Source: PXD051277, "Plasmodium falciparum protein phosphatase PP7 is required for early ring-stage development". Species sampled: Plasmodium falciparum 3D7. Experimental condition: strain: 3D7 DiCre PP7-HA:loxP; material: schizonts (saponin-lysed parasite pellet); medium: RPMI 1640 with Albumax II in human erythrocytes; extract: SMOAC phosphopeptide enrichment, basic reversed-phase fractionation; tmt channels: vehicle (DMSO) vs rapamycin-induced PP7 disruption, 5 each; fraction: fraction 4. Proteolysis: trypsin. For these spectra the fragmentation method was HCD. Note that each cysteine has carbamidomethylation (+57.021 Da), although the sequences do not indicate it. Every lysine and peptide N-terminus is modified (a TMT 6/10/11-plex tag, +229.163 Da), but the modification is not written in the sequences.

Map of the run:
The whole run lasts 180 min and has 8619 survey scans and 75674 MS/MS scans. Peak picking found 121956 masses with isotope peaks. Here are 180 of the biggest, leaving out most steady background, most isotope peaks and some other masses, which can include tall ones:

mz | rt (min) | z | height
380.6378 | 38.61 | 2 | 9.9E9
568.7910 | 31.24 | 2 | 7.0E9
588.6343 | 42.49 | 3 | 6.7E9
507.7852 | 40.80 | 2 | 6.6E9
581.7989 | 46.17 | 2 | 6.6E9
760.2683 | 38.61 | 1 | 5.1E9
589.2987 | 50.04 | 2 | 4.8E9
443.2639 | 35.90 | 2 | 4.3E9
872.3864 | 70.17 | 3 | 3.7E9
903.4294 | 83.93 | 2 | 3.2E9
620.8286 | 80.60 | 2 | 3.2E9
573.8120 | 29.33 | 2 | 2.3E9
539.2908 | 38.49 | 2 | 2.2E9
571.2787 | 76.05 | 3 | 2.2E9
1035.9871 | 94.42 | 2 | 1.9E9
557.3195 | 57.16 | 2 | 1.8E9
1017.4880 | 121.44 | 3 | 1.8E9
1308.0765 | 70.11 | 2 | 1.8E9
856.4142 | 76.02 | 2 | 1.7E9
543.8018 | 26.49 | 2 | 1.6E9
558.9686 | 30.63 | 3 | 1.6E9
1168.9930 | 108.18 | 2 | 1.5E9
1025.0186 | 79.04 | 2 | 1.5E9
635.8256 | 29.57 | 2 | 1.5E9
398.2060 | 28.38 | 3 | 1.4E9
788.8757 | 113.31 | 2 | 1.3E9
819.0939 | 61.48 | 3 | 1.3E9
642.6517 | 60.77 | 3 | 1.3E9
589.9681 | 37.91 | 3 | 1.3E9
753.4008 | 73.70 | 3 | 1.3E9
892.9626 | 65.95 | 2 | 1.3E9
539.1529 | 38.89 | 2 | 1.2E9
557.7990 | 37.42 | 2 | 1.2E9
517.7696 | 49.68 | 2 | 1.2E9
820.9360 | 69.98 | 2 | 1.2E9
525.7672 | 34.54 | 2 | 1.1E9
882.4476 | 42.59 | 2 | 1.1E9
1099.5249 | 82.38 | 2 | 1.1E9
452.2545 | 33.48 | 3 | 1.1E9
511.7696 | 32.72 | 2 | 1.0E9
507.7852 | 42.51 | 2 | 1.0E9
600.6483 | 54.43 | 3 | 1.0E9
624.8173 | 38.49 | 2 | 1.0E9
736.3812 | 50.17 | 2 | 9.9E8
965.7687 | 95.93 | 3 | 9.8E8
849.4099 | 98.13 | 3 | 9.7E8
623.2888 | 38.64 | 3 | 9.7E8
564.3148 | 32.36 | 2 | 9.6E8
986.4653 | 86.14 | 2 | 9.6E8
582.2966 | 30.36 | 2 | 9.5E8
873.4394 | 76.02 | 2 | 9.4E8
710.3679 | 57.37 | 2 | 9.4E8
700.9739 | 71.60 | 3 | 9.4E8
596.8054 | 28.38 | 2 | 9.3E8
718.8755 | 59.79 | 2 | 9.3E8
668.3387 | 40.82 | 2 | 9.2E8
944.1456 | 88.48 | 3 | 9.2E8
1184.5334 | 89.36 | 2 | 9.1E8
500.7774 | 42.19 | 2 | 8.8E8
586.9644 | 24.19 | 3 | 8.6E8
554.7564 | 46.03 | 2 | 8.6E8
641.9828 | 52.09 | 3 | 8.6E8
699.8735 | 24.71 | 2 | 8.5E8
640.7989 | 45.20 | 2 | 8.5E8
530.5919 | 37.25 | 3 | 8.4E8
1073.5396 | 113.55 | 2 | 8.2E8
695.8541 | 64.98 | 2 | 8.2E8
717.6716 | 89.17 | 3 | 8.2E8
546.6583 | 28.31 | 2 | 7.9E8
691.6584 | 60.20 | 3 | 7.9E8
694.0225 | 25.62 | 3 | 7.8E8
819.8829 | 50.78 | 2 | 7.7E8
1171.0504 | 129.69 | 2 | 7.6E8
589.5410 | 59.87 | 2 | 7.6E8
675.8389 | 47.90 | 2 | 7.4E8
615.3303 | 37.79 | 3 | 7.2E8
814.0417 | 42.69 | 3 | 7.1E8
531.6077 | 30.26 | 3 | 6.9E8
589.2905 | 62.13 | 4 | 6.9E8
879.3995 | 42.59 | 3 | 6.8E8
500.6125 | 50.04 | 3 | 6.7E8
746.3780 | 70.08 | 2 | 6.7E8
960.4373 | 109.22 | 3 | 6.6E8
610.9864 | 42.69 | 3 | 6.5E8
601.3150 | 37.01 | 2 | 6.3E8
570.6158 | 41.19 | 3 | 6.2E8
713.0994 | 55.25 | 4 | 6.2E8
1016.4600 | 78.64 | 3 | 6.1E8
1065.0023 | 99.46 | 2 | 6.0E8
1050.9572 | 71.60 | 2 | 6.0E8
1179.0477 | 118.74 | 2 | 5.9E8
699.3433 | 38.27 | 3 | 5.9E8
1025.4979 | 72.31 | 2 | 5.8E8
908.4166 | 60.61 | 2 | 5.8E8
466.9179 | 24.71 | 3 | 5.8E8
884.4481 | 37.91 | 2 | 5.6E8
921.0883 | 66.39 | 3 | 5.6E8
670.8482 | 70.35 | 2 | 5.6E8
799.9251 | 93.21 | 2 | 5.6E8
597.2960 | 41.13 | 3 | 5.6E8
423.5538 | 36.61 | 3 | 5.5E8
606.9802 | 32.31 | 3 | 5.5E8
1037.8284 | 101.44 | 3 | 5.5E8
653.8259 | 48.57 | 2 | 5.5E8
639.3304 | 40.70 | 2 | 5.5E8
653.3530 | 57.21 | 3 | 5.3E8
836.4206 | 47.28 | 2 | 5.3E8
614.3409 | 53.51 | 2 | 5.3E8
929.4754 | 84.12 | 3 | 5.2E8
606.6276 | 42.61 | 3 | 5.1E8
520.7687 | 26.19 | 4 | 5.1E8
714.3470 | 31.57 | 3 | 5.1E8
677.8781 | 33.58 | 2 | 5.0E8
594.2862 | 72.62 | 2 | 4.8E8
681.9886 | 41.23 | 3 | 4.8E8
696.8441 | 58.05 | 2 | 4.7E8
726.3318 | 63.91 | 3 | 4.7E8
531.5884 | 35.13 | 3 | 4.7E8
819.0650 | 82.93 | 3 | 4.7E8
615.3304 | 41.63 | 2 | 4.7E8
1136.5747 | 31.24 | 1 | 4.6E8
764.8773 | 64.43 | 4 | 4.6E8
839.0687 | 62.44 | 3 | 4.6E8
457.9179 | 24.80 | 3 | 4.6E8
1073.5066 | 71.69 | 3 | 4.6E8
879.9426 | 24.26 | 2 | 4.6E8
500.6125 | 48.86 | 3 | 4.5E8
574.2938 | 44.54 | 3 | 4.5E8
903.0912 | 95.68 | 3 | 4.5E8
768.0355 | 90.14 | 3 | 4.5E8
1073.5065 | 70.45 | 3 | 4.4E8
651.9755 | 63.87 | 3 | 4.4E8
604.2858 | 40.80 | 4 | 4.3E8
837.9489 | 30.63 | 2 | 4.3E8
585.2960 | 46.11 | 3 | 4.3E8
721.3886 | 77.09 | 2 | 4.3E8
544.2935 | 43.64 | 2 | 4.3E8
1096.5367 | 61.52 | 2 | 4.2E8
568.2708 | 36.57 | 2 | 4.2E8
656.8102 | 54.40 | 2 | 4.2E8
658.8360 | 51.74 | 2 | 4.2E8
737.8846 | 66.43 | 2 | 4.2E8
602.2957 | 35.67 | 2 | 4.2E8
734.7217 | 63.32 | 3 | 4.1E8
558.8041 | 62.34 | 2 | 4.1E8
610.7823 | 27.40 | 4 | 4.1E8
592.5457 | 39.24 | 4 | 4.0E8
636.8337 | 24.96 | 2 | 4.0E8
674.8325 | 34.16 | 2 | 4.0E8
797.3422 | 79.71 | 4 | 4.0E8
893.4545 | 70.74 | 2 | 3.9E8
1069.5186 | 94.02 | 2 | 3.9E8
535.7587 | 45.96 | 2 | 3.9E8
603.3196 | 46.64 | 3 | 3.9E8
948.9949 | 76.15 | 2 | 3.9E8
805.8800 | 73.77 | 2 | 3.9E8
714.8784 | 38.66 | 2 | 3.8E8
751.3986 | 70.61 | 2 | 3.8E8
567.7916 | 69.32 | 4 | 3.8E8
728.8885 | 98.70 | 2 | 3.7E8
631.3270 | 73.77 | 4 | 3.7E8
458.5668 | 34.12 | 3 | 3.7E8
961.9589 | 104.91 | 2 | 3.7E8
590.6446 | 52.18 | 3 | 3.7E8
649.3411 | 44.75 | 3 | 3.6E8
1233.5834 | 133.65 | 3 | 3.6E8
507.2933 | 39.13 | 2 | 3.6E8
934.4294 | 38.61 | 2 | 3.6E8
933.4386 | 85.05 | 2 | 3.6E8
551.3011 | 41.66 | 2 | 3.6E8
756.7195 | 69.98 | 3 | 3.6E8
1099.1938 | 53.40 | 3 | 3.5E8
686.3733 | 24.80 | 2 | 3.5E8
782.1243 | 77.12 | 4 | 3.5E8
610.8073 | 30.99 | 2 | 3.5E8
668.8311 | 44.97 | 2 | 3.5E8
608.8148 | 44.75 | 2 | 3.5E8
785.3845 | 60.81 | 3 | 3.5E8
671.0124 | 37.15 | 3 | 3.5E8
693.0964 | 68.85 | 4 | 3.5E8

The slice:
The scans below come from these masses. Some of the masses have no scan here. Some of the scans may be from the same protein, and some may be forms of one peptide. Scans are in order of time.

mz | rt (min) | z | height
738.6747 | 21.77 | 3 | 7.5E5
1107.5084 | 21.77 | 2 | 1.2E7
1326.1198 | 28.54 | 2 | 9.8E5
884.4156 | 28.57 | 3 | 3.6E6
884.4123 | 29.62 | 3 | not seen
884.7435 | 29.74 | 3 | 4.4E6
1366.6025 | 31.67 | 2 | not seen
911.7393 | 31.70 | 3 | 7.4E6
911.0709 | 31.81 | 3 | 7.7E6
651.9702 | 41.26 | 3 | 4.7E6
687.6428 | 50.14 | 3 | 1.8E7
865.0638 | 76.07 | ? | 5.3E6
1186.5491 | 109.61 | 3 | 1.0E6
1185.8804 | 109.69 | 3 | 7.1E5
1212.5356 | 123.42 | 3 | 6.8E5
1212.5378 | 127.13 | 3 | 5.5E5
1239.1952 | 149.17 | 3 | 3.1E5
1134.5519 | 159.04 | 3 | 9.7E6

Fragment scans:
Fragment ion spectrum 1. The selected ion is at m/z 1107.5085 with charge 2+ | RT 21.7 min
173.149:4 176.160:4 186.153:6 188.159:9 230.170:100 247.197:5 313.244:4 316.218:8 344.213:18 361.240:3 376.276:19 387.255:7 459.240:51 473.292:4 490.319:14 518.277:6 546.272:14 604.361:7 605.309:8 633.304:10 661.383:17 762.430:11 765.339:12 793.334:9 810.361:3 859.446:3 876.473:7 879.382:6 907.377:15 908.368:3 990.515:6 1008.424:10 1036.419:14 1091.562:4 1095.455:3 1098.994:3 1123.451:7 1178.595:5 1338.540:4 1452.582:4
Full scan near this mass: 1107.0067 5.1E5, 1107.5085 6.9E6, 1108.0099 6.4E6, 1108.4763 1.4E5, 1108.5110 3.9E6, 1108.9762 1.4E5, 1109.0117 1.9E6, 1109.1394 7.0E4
Best candidate: NDSSCNESTNNTGNNK
Estimated confidence: 0.99
Other candidates: none found
From: ethanolamine-phosphate cytidylyltransferase (PF3D7_1347700, Q8IDM2)
Peak annotations:
| m/z | ion |
|---|---|
| 230.170 | cleaved tag |
| 316.218 | a1+ |
| 344.213 | b1+ |
| 376.276 | y1+ |
| 459.240 | b2+ |
| 473.292 | y2-NH3+ |
| 490.319 | y2+ |
| 518.277 | a3+ |
| 546.272 | b3+ |
| 604.361 | y3+ |
| 605.309 | a4+ |
| 633.304 | b4+ |
| 661.383 | y4+ |
| 762.430 | y5+ |
| 765.339 | a5+ |
| 793.334 | b5+ |
| 859.446 | y6-NH3+ |
| 876.473 | y6+ |
| 879.382 | a6+ |
| 907.377 | b6+ |
| 990.515 | y7+ |
| 1008.424 | a7+ |
| 1036.419 | b7+ |
| 1091.562 | y8+ |
| 1095.455 | a8+ |
| 1098.994 | precursor-NH3++ |
| 1123.451 | b8+ |
| 1178.595 | y9+ |
| 1338.540 | b10+ |
| 1452.582 | b11+ |

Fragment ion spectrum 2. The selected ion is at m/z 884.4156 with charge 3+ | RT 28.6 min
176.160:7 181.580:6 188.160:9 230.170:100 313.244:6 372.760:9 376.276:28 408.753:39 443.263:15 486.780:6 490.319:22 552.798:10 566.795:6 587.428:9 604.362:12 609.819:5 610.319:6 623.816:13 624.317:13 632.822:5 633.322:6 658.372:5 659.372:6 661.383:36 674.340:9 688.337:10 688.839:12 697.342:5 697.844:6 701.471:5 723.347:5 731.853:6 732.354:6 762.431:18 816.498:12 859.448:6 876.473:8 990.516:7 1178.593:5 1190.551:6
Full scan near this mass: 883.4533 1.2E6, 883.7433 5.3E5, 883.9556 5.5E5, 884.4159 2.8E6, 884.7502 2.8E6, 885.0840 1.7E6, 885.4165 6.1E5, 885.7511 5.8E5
Against scan 1, this peptide measures about 437.22 Da heavier. Recurring here: that scan's y1+, y2+, y3+, y4+, y5+, y6+, y7+ and y9+.
Best candidate: KNDS[Phospho]SCNESTNNTGNNK
Estimated confidence: 0.95
Other candidates: none found
From: ethanolamine-phosphate cytidylyltransferase (PF3D7_1347700, Q8IDM2)
Peak annotations:
| m/z | ion |
|---|---|
| 230.170 | cleaved tag |
| 376.276 | y1+ |
| 408.753 | b3++ |
| 443.263 | b4-H3PO4++ |
| 486.780 | b5-H3PO4++ |
| 490.319 | y2+ |
| 566.795 | b6-H3PO4++ |
| 587.428 | b1+ |
| 604.362 | y3+ |
| 623.816 | b7-H3PO4++ |
| 624.317 | b7-H3PO4++ isotope |
| 661.383 | y4+ |
| 688.337 | b8-H3PO4++ |
| 688.839 | b8-H3PO4++ isotope |
| 701.471 | b2+ |
| 731.853 | b9-H3PO4++ |
| 732.354 | b9-H3PO4++ isotope |
| 762.431 | y5+ |
| 816.498 | b3+ |
| 859.448 | y6-NH3+ |
| 876.473 | y6+ |
| 990.516 | y7+ |
| 1178.593 | y9+ |

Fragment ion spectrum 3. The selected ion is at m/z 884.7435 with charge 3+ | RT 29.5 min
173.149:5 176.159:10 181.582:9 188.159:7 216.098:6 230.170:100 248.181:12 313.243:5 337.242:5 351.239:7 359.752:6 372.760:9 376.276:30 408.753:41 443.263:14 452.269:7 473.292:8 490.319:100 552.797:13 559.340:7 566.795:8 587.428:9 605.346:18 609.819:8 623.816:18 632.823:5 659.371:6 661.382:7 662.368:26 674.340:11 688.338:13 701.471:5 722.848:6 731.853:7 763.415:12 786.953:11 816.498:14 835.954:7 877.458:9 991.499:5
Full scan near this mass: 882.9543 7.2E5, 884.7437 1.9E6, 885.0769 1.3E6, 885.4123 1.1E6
Relative to scan 2, the neutral mass is about 0.98 Da heavier. Recurring here: that scan's b1+, b2+, b3+, b3++, y1+ and y2+. Moved by the same mass: that scan's y3+ to 605.346, y4+ to 662.368, y5+ to 763.415, y6+ to 877.458, y7+ to 991.499.
Best candidate: KNDSSCNEST[Phospho]NNTGN[Deamidated]NK
Estimated confidence: 0.60
Other candidates: none found
From: ethanolamine-phosphate cytidylyltransferase (PF3D7_1347700, Q8IDM2), if the peptide is right
Peak annotations:
| m/z | ion |
|---|---|
| 216.098 | NT internal |
| 230.170 | cleaved tag |
| 351.239 | b2++ |
| 376.276 | y1+ |
| 408.753 | b3++ |
| 443.263 | b4-H2O++ |
| 452.269 | b4++ |
| 473.292 | y2-NH3+ |
| 490.319 | y2+ |
| 566.795 | b6-H2O++ |
| 587.428 | b1+ |
| 605.346 | y3+ |
| 623.816 | b7-H2O++ |
| 632.823 | b7++ |
| 662.368 | y4+ |
| 688.338 | b8-H2O++ |
| 701.471 | b2+ |
| 731.853 | b9-H2O++ |
| 763.415 | y5+ |
| 816.498 | b3+ |
| 877.458 | y6+ |
| 991.499 | y7+ |

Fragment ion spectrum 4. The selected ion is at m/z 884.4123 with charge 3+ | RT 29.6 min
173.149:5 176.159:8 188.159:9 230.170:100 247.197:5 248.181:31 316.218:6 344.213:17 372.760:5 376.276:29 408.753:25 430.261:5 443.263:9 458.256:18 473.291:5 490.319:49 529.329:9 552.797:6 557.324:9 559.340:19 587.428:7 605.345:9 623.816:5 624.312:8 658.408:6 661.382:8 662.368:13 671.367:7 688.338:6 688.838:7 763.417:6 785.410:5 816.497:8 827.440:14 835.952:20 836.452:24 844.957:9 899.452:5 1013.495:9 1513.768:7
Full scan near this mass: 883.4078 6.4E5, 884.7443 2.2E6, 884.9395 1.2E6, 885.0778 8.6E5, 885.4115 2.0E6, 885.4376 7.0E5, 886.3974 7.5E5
Same precursor as scan 2. The peaks in common include scan 2's b1+, b3+, b3++, y1+, y2+ and y4+.
Best candidate: KNDS[Phospho]SCNESTNNTGNNK
Estimated confidence: 0.90
Other candidates: KNDSS[Phospho]CNESTNNTGNNK - 0.05
From: ethanolamine-phosphate cytidylyltransferase (PF3D7_1347700, Q8IDM2)
Peak annotations (top candidate):
| m/z | ion |
|---|---|
| 230.170 | cleaved tag |
| 376.276 | y1+ |
| 408.753 | b3++ |
| 443.263 | b4-H3PO4++ |
| 473.291 | y2-NH3+ |
| 490.319 | y2+ |
| 587.428 | b1+ |
| 623.816 | b7-H3PO4++ |
| 661.382 | y4+ |
| 688.338 | b8-H3PO4++ |
| 688.838 | b8-H3PO4++ isotope |
| 816.497 | b3+ |

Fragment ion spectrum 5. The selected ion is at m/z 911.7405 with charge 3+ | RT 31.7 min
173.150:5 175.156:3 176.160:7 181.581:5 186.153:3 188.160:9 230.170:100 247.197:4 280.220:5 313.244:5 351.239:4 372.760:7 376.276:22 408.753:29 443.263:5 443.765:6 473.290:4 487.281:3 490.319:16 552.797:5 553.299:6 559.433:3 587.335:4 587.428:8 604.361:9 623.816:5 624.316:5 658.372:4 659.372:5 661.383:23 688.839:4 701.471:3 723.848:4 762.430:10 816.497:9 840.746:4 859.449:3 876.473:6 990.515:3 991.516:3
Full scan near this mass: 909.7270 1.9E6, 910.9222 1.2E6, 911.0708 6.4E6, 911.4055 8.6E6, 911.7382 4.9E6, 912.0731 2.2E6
Best candidate: KNDS[Phospho]SCNES[Phospho]TNNTGNNK at M+2
Estimated confidence: 0.60
Other candidates: KNDS[Phospho]SCNEST[Phospho]NNTGNNK at M+2 - 0.25
From: ethanolamine-phosphate cytidylyltransferase (PF3D7_1347700, Q8IDM2)
Peak annotations (top candidate):
| m/z | ion |
|---|---|
| 230.170 | cleaved tag |
| 351.239 | b2++ |
| 376.276 | y1+ |
| 408.753 | b3++ |
| 443.263 | b4-H3PO4++ |
| 443.765 | b4-H3PO4++ isotope |
| 473.290 | y2-NH3+ |
| 490.319 | y2+ |
| 559.433 | a1+ |
| 587.335 | y3-NH3+ |
| 587.428 | b1+ |
| 604.361 | y3+ |
| 623.816 | b7-H3PO4++ |
| 624.316 | b7-H3PO4++ isotope |
| 661.383 | y4+ |
| 701.471 | b2+ |
| 762.430 | y5+ |
| 816.497 | b3+ |
| 859.449 | y6-NH3+ |
| 876.473 | y6+ |
| 990.515 | y7+ |
| 991.516 | y7+ isotope |

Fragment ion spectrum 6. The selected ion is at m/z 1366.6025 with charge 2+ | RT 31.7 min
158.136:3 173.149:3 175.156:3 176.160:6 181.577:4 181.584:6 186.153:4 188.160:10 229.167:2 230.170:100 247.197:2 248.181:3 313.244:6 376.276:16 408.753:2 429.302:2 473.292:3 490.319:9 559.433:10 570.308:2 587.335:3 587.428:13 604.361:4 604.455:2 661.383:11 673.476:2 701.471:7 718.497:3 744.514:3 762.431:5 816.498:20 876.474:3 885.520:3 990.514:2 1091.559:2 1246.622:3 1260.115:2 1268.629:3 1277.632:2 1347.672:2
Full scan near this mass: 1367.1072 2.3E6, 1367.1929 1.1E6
Best candidate: KNDS[Phospho]SCNES[Phospho]TNNTGNNK at M+1
Estimated confidence: 0.55
Other candidates: KNDSS[Phospho]CNES[Phospho]TNNTGNNK at M+1 - 0.30
From: ethanolamine-phosphate cytidylyltransferase (PF3D7_1347700, Q8IDM2)
Peak annotations (top candidate):
| m/z | ion |
|---|---|
| 230.170 | cleaved tag |
| 376.276 | y1+ |
| 473.292 | y2-NH3+ |
| 490.319 | y2+ |
| 559.433 | a1+ |
| 587.335 | y3-NH3+ |
| 587.428 | b1+ |
| 604.361 | y3+ |
| 661.383 | y4+ |
| 673.476 | a2+ |
| 701.471 | b2+ |
| 762.431 | y5+ |
| 816.498 | b3+ |
| 876.474 | y6+ |
| 885.520 | b4-H3PO4+ |
| 990.514 | y7+ |
| 1091.559 | y8+ |
| 1246.622 | b7-H3PO4+ |

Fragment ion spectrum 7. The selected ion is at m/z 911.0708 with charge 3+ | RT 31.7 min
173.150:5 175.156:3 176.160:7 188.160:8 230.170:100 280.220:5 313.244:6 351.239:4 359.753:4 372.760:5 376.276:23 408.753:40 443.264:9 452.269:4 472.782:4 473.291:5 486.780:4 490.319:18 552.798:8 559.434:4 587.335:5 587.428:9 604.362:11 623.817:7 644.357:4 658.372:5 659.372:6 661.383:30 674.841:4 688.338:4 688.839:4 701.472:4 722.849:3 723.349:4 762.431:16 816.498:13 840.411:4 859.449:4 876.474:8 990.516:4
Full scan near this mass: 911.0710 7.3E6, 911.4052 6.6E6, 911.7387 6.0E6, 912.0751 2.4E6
Best candidate: KNDSS[Phospho]CNES[Phospho]TNNTGNNK
Estimated confidence: 0.35
Other candidates: KNDS[Phospho]SCNES[Phospho]TNNTGNNK - 0.30; KNDSS[Phospho]CNEST[Phospho]NNTGNNK - 0.15; KNDS[Phospho]SCNEST[Phospho]NNTGNNK - 0.15
From: ethanolamine-phosphate cytidylyltransferase (PF3D7_1347700, Q8IDM2)
Peak annotations (top candidate):
| m/z | ion |
|---|---|
| 230.170 | cleaved tag |
| 351.239 | b2++ |
| 376.276 | y1+ |
| 408.753 | b3++ |
| 443.264 | b4-H2O++ |
| 452.269 | b4++ |
| 473.291 | y2-NH3+ |
| 486.780 | b5-H3PO4++ |
| 490.319 | y2+ |
| 559.434 | a1+ |
| 587.335 | y3-NH3+ |
| 587.428 | b1+ |
| 604.362 | y3+ |
| 623.817 | b7-H3PO4++ |
| 644.357 | y4-NH3+ |
| 661.383 | y4+ |
| 688.338 | b8-H3PO4++ |
| 688.839 | b8-H3PO4++ isotope |
| 701.472 | b2+ |
| 762.431 | y5+ |
| 816.498 | b3+ |
| 859.449 | y6-NH3+ |
| 876.474 | y6+ |
| 990.516 | y7+ |

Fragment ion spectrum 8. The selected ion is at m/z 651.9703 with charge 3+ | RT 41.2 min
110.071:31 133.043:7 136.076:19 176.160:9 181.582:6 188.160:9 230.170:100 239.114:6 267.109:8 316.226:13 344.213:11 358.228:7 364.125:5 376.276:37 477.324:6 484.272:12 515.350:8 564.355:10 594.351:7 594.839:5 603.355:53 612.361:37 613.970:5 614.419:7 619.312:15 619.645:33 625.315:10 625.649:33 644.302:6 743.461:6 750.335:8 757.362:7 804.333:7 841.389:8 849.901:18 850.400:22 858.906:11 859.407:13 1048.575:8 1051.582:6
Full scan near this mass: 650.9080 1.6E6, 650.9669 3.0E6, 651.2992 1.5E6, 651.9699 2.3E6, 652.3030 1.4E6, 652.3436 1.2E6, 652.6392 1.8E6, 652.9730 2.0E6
Best candidate: NGT[Phospho]CCYEEVRK
Estimated confidence: 0.95
Other candidates: none found
From: ethanolamine-phosphate cytidylyltransferase (PF3D7_1347700, Q8IDM2)
Peak annotations:
| m/z | ion |
|---|---|
| 133.043 | immonium C(cam) |
| 136.076 | immonium Y |
| 230.170 | cleaved tag |
| 316.226 | y3++ |
| 344.213 | b1+ |
| 376.276 | y1+ |
| 484.272 | b3-H3PO4+ |
| 515.350 | y2-NH3+ |
| 614.419 | y3-NH3+ |
| 619.312 | precursor-H3PO4+++ |
| 619.645 | precursor-H3PO4+++ isotope |
| 644.302 | b4-H3PO4+ |
| 743.461 | y4-NH3+ |
| 804.333 | b5-H3PO4+ |

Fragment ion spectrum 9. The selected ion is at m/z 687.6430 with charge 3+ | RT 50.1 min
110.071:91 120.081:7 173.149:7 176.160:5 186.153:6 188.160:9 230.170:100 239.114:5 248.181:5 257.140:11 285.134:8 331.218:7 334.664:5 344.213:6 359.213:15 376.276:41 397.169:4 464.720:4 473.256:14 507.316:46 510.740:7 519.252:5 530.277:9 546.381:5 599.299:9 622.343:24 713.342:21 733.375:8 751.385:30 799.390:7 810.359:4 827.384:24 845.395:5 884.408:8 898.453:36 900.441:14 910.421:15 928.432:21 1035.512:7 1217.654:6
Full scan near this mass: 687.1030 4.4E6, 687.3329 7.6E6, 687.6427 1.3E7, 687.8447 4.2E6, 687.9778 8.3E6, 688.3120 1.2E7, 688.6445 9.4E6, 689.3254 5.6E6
Best candidate: ENGS[Phospho]NNTHFEDMK
Estimated confidence: 0.85
Other candidates: ENGSNNT[Phospho]HFEDMK - 0.10
From: ethanolamine-phosphate cytidylyltransferase (PF3D7_1347700, Q8IDM2)
Peak annotations (top candidate):
| m/z | ion |
|---|---|
| 110.071 | immonium H |
| 120.081 | immonium F |
| 230.170 | cleaved tag |
| 239.114 | TH internal |
| 257.140 | HF-CO internal |
| 285.134 | HF internal |
| 331.218 | a1+ |
| 359.213 | b1+ |
| 376.276 | y1+ |
| 473.256 | b2+ |
| 507.316 | y2+ |
| 530.277 | b3+ |
| 599.299 | b4-H3PO4+ |
| 622.343 | y3+ |
| 713.342 | b5-H3PO4+ |
| 733.375 | y4-H2O+ |
| 751.385 | y4+ |
| 827.384 | b6-H3PO4+ |
| 898.453 | y5+ |
| 928.432 | b7-H3PO4+ |
| 1035.512 | y6+ |

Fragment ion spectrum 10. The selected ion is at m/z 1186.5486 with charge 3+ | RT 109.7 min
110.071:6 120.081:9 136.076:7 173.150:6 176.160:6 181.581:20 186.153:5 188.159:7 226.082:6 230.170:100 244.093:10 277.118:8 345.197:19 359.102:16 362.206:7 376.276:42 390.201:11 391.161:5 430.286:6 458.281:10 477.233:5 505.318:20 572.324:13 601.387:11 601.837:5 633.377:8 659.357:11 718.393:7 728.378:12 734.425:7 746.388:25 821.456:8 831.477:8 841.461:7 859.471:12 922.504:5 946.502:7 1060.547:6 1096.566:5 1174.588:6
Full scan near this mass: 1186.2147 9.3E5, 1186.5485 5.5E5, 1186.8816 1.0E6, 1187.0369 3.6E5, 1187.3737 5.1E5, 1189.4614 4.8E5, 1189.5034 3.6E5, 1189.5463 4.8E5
Best candidate: DINSSISNNS[Phospho]EEINEFEIDSSTSTQEK at M+2
Estimated confidence: 0.85
Other candidates: DINSSISNNSEEINEFEIDS[Phospho]STSTQEK at M+2 - 0.05
From: ethanolamine-phosphate cytidylyltransferase (PF3D7_1347700, Q8IDM2)
Peak annotations (top candidate):
| m/z | ion |
|---|---|
| 120.081 | immonium F |
| 226.082 | NE-H2O internal |
| 230.170 | cleaved tag |
| 244.093 | NE internal |
| 277.118 | EF internal |
| 345.197 | b1+ |
| 376.276 | y1+ |
| 390.201 | FEI internal |
| 391.161 | NEF internal |
| 430.286 | a2+ |
| 458.281 | b2+ |
| 505.318 | y2+ |
| 572.324 | b3+ |
| 633.377 | y3+ |
| 659.357 | b4+ |
| 718.393 | a5+ |
| 728.378 | b5-H2O+ |
| 734.425 | y4+ |
| 746.388 | b5+ |
| 821.456 | y5+ |
| 831.477 | a6+ |
| 841.461 | b6-H2O+ |
| 859.471 | b6+ |
| 922.504 | y6+ |
| 946.502 | b7+ |
| 1060.547 | b8+ |
| 1096.566 | y8+ |
| 1174.588 | b9+ |

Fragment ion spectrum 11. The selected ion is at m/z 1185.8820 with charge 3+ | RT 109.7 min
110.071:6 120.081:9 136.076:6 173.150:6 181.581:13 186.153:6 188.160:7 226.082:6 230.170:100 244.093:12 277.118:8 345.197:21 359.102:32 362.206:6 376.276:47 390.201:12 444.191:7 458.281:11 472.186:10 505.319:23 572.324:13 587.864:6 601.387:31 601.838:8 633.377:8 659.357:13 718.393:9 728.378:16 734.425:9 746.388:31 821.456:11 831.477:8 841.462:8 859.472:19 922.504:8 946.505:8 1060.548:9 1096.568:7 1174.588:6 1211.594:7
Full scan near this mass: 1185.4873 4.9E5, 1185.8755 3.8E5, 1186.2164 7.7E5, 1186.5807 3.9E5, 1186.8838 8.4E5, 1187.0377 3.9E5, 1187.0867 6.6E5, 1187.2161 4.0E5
Best candidate: DINSSISNNS[Phospho]EEINEFEIDSSTSTQEK
Estimated confidence: 0.99
Other candidates: none found
From: ethanolamine-phosphate cytidylyltransferase (PF3D7_1347700, Q8IDM2)
Peak annotations:
| m/z | ion |
|---|---|
| 120.081 | immonium F |
| 226.082 | NE-H2O internal |
| 230.170 | cleaved tag |
| 244.093 | NE internal |
| 277.118 | EF internal |
| 345.197 | b1+ |
| 376.276 | y1+ |
| 390.201 | FEI internal |
| 458.281 | b2+ |
| 505.319 | y2+ |
| 572.324 | b3+ |
| 633.377 | y3+ |
| 659.357 | b4+ |
| 718.393 | a5+ |
| 728.378 | b5-H2O+ |
| 734.425 | y4+ |
| 746.388 | b5+ |
| 821.456 | y5+ |
| 831.477 | a6+ |
| 841.462 | b6-H2O+ |
| 859.472 | b6+ |
| 922.504 | y6+ |
| 946.505 | b7+ |
| 1060.548 | b8+ |
| 1096.568 | y8+ |
| 1174.588 | b9+ |
| 1211.594 | y9+ |

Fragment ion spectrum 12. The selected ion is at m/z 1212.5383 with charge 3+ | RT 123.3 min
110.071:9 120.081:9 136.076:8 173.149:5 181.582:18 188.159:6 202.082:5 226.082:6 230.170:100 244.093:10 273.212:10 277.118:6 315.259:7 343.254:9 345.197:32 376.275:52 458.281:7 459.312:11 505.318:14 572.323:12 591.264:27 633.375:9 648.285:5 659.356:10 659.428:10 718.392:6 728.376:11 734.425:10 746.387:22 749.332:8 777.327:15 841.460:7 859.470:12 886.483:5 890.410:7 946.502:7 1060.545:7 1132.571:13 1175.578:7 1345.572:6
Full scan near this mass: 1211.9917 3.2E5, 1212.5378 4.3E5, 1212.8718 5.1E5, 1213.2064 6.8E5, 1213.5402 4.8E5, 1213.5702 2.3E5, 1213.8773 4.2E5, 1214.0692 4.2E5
Best candidate: DINSSISNNSEEINEFEIDS[Phospho]S[Phospho]TSTQEK
Estimated confidence: 0.10
Other candidates: DINSSISNNSEEINEFEIDS[Phospho]STS[Phospho]TQEK - 0.10; DINSSISNNS[Phospho]EEINEFEIDSSTS[Phospho]TQEK - 0.10; DINSSISNNS[Phospho]EEINEFEIDSS[Phospho]TSTQEK - 0.10
From: ethanolamine-phosphate cytidylyltransferase (PF3D7_1347700, Q8IDM2), if the peptide is right
Peak annotations (top candidate):
| m/z | ion |
|---|---|
| 120.081 | immonium F |
| 202.082 | NS internal |
| 226.082 | NE-H2O internal |
| 230.170 | cleaved tag |
| 244.093 | NE internal |
| 277.118 | EF internal |
| 345.197 | b1+ |
| 376.275 | y1+ |
| 458.281 | b2+ |
| 505.318 | y2+ |
| 572.323 | b3+ |
| 633.375 | y3+ |
| 659.356 | b4+ |
| 718.392 | a5+ |
| 728.376 | b5-H2O+ |
| 734.425 | y4+ |
| 746.387 | b5+ |
| 841.460 | b6-H2O+ |
| 859.470 | b6+ |
| 946.502 | b7+ |
| 1060.545 | b8+ |

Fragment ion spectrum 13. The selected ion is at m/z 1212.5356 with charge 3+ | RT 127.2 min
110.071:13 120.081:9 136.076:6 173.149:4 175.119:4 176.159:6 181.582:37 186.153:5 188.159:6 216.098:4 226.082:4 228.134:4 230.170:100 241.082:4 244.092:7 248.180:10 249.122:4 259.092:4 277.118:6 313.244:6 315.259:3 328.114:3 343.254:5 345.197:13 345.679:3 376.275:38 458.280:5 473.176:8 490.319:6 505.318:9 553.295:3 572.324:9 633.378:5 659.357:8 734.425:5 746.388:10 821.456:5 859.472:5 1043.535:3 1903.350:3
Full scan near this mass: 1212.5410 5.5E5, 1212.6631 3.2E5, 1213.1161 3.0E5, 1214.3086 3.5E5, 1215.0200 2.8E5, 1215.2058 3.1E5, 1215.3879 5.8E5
Best candidate: DINSSIS[Phospho]NNSEEINEFEIDS[Phospho]STSTQEK
Estimated confidence: 0.15
Other candidates: DINSSISNNSEEINEFEIDS[Phospho]S[Phospho]TSTQEK - 0.15; DINSSIS[Phospho]NNSEEINEFEIDSS[Phospho]TSTQEK - 0.10; DINSSISNNS[Phospho]EEINEFEIDS[Phospho]STSTQEK - 0.10
From: ethanolamine-phosphate cytidylyltransferase (PF3D7_1347700, Q8IDM2), if the peptide is right
Peak annotations (top candidate):
| m/z | ion |
|---|---|
| 120.081 | immonium F |
| 230.170 | cleaved tag |
| 345.197 | b1+ |
| 376.275 | y1+ |
| 458.280 | b2+ |
| 505.318 | y2+ |
| 572.324 | b3+ |
| 633.378 | y3+ |
| 659.357 | b4+ |
| 734.425 | y4+ |
| 746.388 | b5+ |
| 821.456 | y5+ |
| 859.472 | b6+ |

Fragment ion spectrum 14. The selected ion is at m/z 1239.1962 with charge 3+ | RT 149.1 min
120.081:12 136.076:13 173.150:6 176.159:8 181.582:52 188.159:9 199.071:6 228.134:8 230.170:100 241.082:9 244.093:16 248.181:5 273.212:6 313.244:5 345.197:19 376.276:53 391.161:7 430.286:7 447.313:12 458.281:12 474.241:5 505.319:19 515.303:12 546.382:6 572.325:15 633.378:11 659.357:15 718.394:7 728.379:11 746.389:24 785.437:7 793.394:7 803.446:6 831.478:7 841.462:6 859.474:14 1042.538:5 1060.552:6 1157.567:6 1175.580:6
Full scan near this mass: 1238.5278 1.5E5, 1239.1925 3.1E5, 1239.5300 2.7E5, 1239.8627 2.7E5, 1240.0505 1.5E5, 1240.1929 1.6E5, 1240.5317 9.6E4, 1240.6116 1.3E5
Best candidate: DINSSISNNS[Phospho]EEINEFEIDS[Phospho]STS[Phospho]TQEK
Estimated confidence: 0.10
Other candidates: DINSSISNNS[Phospho]EEINEFEIDS[Phospho]STST[Phospho]QEK - 0.10; DINSSISNNS[Phospho]EEINEFEIDSS[Phospho]TS[Phospho]TQEK - 0.10; DINSSISNNS[Phospho]EEINEFEIDSS[Phospho]TST[Phospho]QEK - 0.05
From: ethanolamine-phosphate cytidylyltransferase (PF3D7_1347700, Q8IDM2), if the peptide is right
Peak annotations (top candidate):
| m/z | ion |
|---|---|
| 120.081 | immonium F |
| 228.134 | IN internal |
| 230.170 | cleaved tag |
| 244.093 | NE internal |
| 345.197 | b1+ |
| 376.276 | y1+ |
| 391.161 | NEF internal |
| 430.286 | a2+ |
| 458.281 | b2+ |
| 505.319 | y2+ |
| 572.325 | b3+ |
| 633.378 | y3+ |
| 659.357 | b4+ |
| 718.394 | a5+ |
| 728.379 | b5-H2O+ |
| 746.389 | b5+ |
| 803.446 | y5-H3PO4+ |
| 831.478 | a6+ |
| 841.462 | b6-H2O+ |
| 859.474 | b6+ |
| 1042.538 | b8-H2O+ |
| 1060.552 | b8+ |
| 1157.567 | b9-NH3+ |

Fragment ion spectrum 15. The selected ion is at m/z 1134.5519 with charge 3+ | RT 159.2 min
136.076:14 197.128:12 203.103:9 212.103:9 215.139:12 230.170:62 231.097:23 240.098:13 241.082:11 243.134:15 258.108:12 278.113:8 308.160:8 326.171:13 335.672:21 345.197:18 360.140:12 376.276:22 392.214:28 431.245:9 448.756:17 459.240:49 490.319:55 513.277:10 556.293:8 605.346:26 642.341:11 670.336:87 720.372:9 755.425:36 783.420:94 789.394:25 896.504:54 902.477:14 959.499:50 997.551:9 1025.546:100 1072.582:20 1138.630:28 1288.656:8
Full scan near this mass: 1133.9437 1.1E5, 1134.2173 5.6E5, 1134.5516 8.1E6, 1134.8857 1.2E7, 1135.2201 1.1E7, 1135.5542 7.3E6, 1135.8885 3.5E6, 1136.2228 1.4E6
Best candidate: DNPNILEITEEQIYNSELGIS[Phospho]DDNK
Estimated confidence: 0.99
Other candidates: none found
From: ethanolamine-phosphate cytidylyltransferase (PF3D7_1347700, Q8IDM2)
Peak annotations:
| m/z | ion |
|---|---|
| 136.076 | immonium Y |
| 197.128 | IT-H2O internal |
| 203.103 | TE-CO internal |
| 212.103 | NP internal |
| 215.139 | IT internal |
| 230.170 | cleaved tag |
| 231.097 | TE internal |
| 240.098 | EQ-H2O internal |
| 243.134 | LE internal |
| 258.108 | EQ internal |
| 278.113 | YN internal |
| 345.197 | b1+ |
| 360.140 | TEE internal |
| 376.276 | y1+ |
| 431.245 | a2+ |
| 459.240 | b2+ |
| 490.319 | y2+ |
| 556.293 | b3+ |
| 605.346 | y3+ |
| 642.341 | a4+ |
| 670.336 | b4+ |
| 720.372 | y4+ |
| 755.425 | a5+ |
| 783.420 | b5+ |
| 789.394 | y5-H3PO4+ |
| 896.504 | b6+ |
| 902.477 | y6-H3PO4+ |
| 959.499 | y7-H3PO4+ |
| 997.551 | a7+ |
| 1025.546 | b7+ |
| 1072.582 | y8-H3PO4+ |
| 1138.630 | b8+ |
| 1288.656 | y10-H3PO4+ |

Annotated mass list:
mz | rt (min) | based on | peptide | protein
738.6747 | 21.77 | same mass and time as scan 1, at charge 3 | NDSSCNESTNNTGNNK | ethanolamine-phosphate cytidylyltransferase (Q8IDM2)
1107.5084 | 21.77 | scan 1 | NDSSCNESTNNTGNNK | ethanolamine-phosphate cytidylyltransferase (Q8IDM2)
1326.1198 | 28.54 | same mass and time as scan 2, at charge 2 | KNDS[Phospho]SCNESTNNTGNNK | ethanolamine-phosphate cytidylyltransferase (Q8IDM2)
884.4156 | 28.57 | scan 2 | KNDS[Phospho]SCNESTNNTGNNK | ethanolamine-phosphate cytidylyltransferase (Q8IDM2)
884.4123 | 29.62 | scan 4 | KNDS[Phospho]SCNESTNNTGNNK (site uncertain) | ethanolamine-phosphate cytidylyltransferase (Q8IDM2)
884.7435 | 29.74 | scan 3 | KNDSSCNEST[Phospho]NNTGN[Deamidated]NK (uncertain) | ethanolamine-phosphate cytidylyltransferase (Q8IDM2), if the peptide is right
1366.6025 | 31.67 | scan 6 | KNDS[Phospho]SCNES[Phospho]TNNTGNNK at M+1 (site uncertain) | ethanolamine-phosphate cytidylyltransferase (Q8IDM2)
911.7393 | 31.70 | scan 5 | KNDS[Phospho]SCNES[Phospho]TNNTGNNK at M+2 (site uncertain) | ethanolamine-phosphate cytidylyltransferase (Q8IDM2)
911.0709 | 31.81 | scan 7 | KNDSS[Phospho]CNES[Phospho]TNNTGNNK (site uncertain) | ethanolamine-phosphate cytidylyltransferase (Q8IDM2)
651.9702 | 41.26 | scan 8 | NGT[Phospho]CCYEEVRK | ethanolamine-phosphate cytidylyltransferase (Q8IDM2)
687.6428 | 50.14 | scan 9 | ENGS[Phospho]NNTHFEDMK (site uncertain) | ethanolamine-phosphate cytidylyltransferase (Q8IDM2)
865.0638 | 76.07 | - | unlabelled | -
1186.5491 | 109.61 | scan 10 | DINSSISNNS[Phospho]EEINEFEIDSSTSTQEK at M+2 (site uncertain) | ethanolamine-phosphate cytidylyltransferase (Q8IDM2)
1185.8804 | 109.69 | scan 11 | DINSSISNNS[Phospho]EEINEFEIDSSTSTQEK | ethanolamine-phosphate cytidylyltransferase (Q8IDM2)
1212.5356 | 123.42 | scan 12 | DINSSISNNSEEINEFEIDS[Phospho]S[Phospho]TSTQEK (only a guess) | ethanolamine-phosphate cytidylyltransferase (Q8IDM2), if the peptide is right
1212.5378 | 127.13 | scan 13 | DINSSIS[Phospho]NNSEEINEFEIDS[Phospho]STSTQEK (only a guess) | ethanolamine-phosphate cytidylyltransferase (Q8IDM2), if the peptide is right
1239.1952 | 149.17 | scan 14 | DINSSISNNS[Phospho]EEINEFEIDS[Phospho]STS[Phospho]TQEK (only a guess) | ethanolamine-phosphate cytidylyltransferase (Q8IDM2), if the peptide is right
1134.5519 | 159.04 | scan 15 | DNPNILEITEEQIYNSELGIS[Phospho]DDNK | ethanolamine-phosphate cytidylyltransferase (Q8IDM2)

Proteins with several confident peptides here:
- Scans 1, 2, 4, 5, 6, 7, 8, 9, 10, 11 and 15: 6 peptides of ethanolamine-phosphate cytidylyltransferase (PF3D7_1347700, Q8IDM2). These scans cover residues 71-127, 230-240 and 336-360 of its 573 residues. Scans 3, 12, 13 and 14 may belong here too.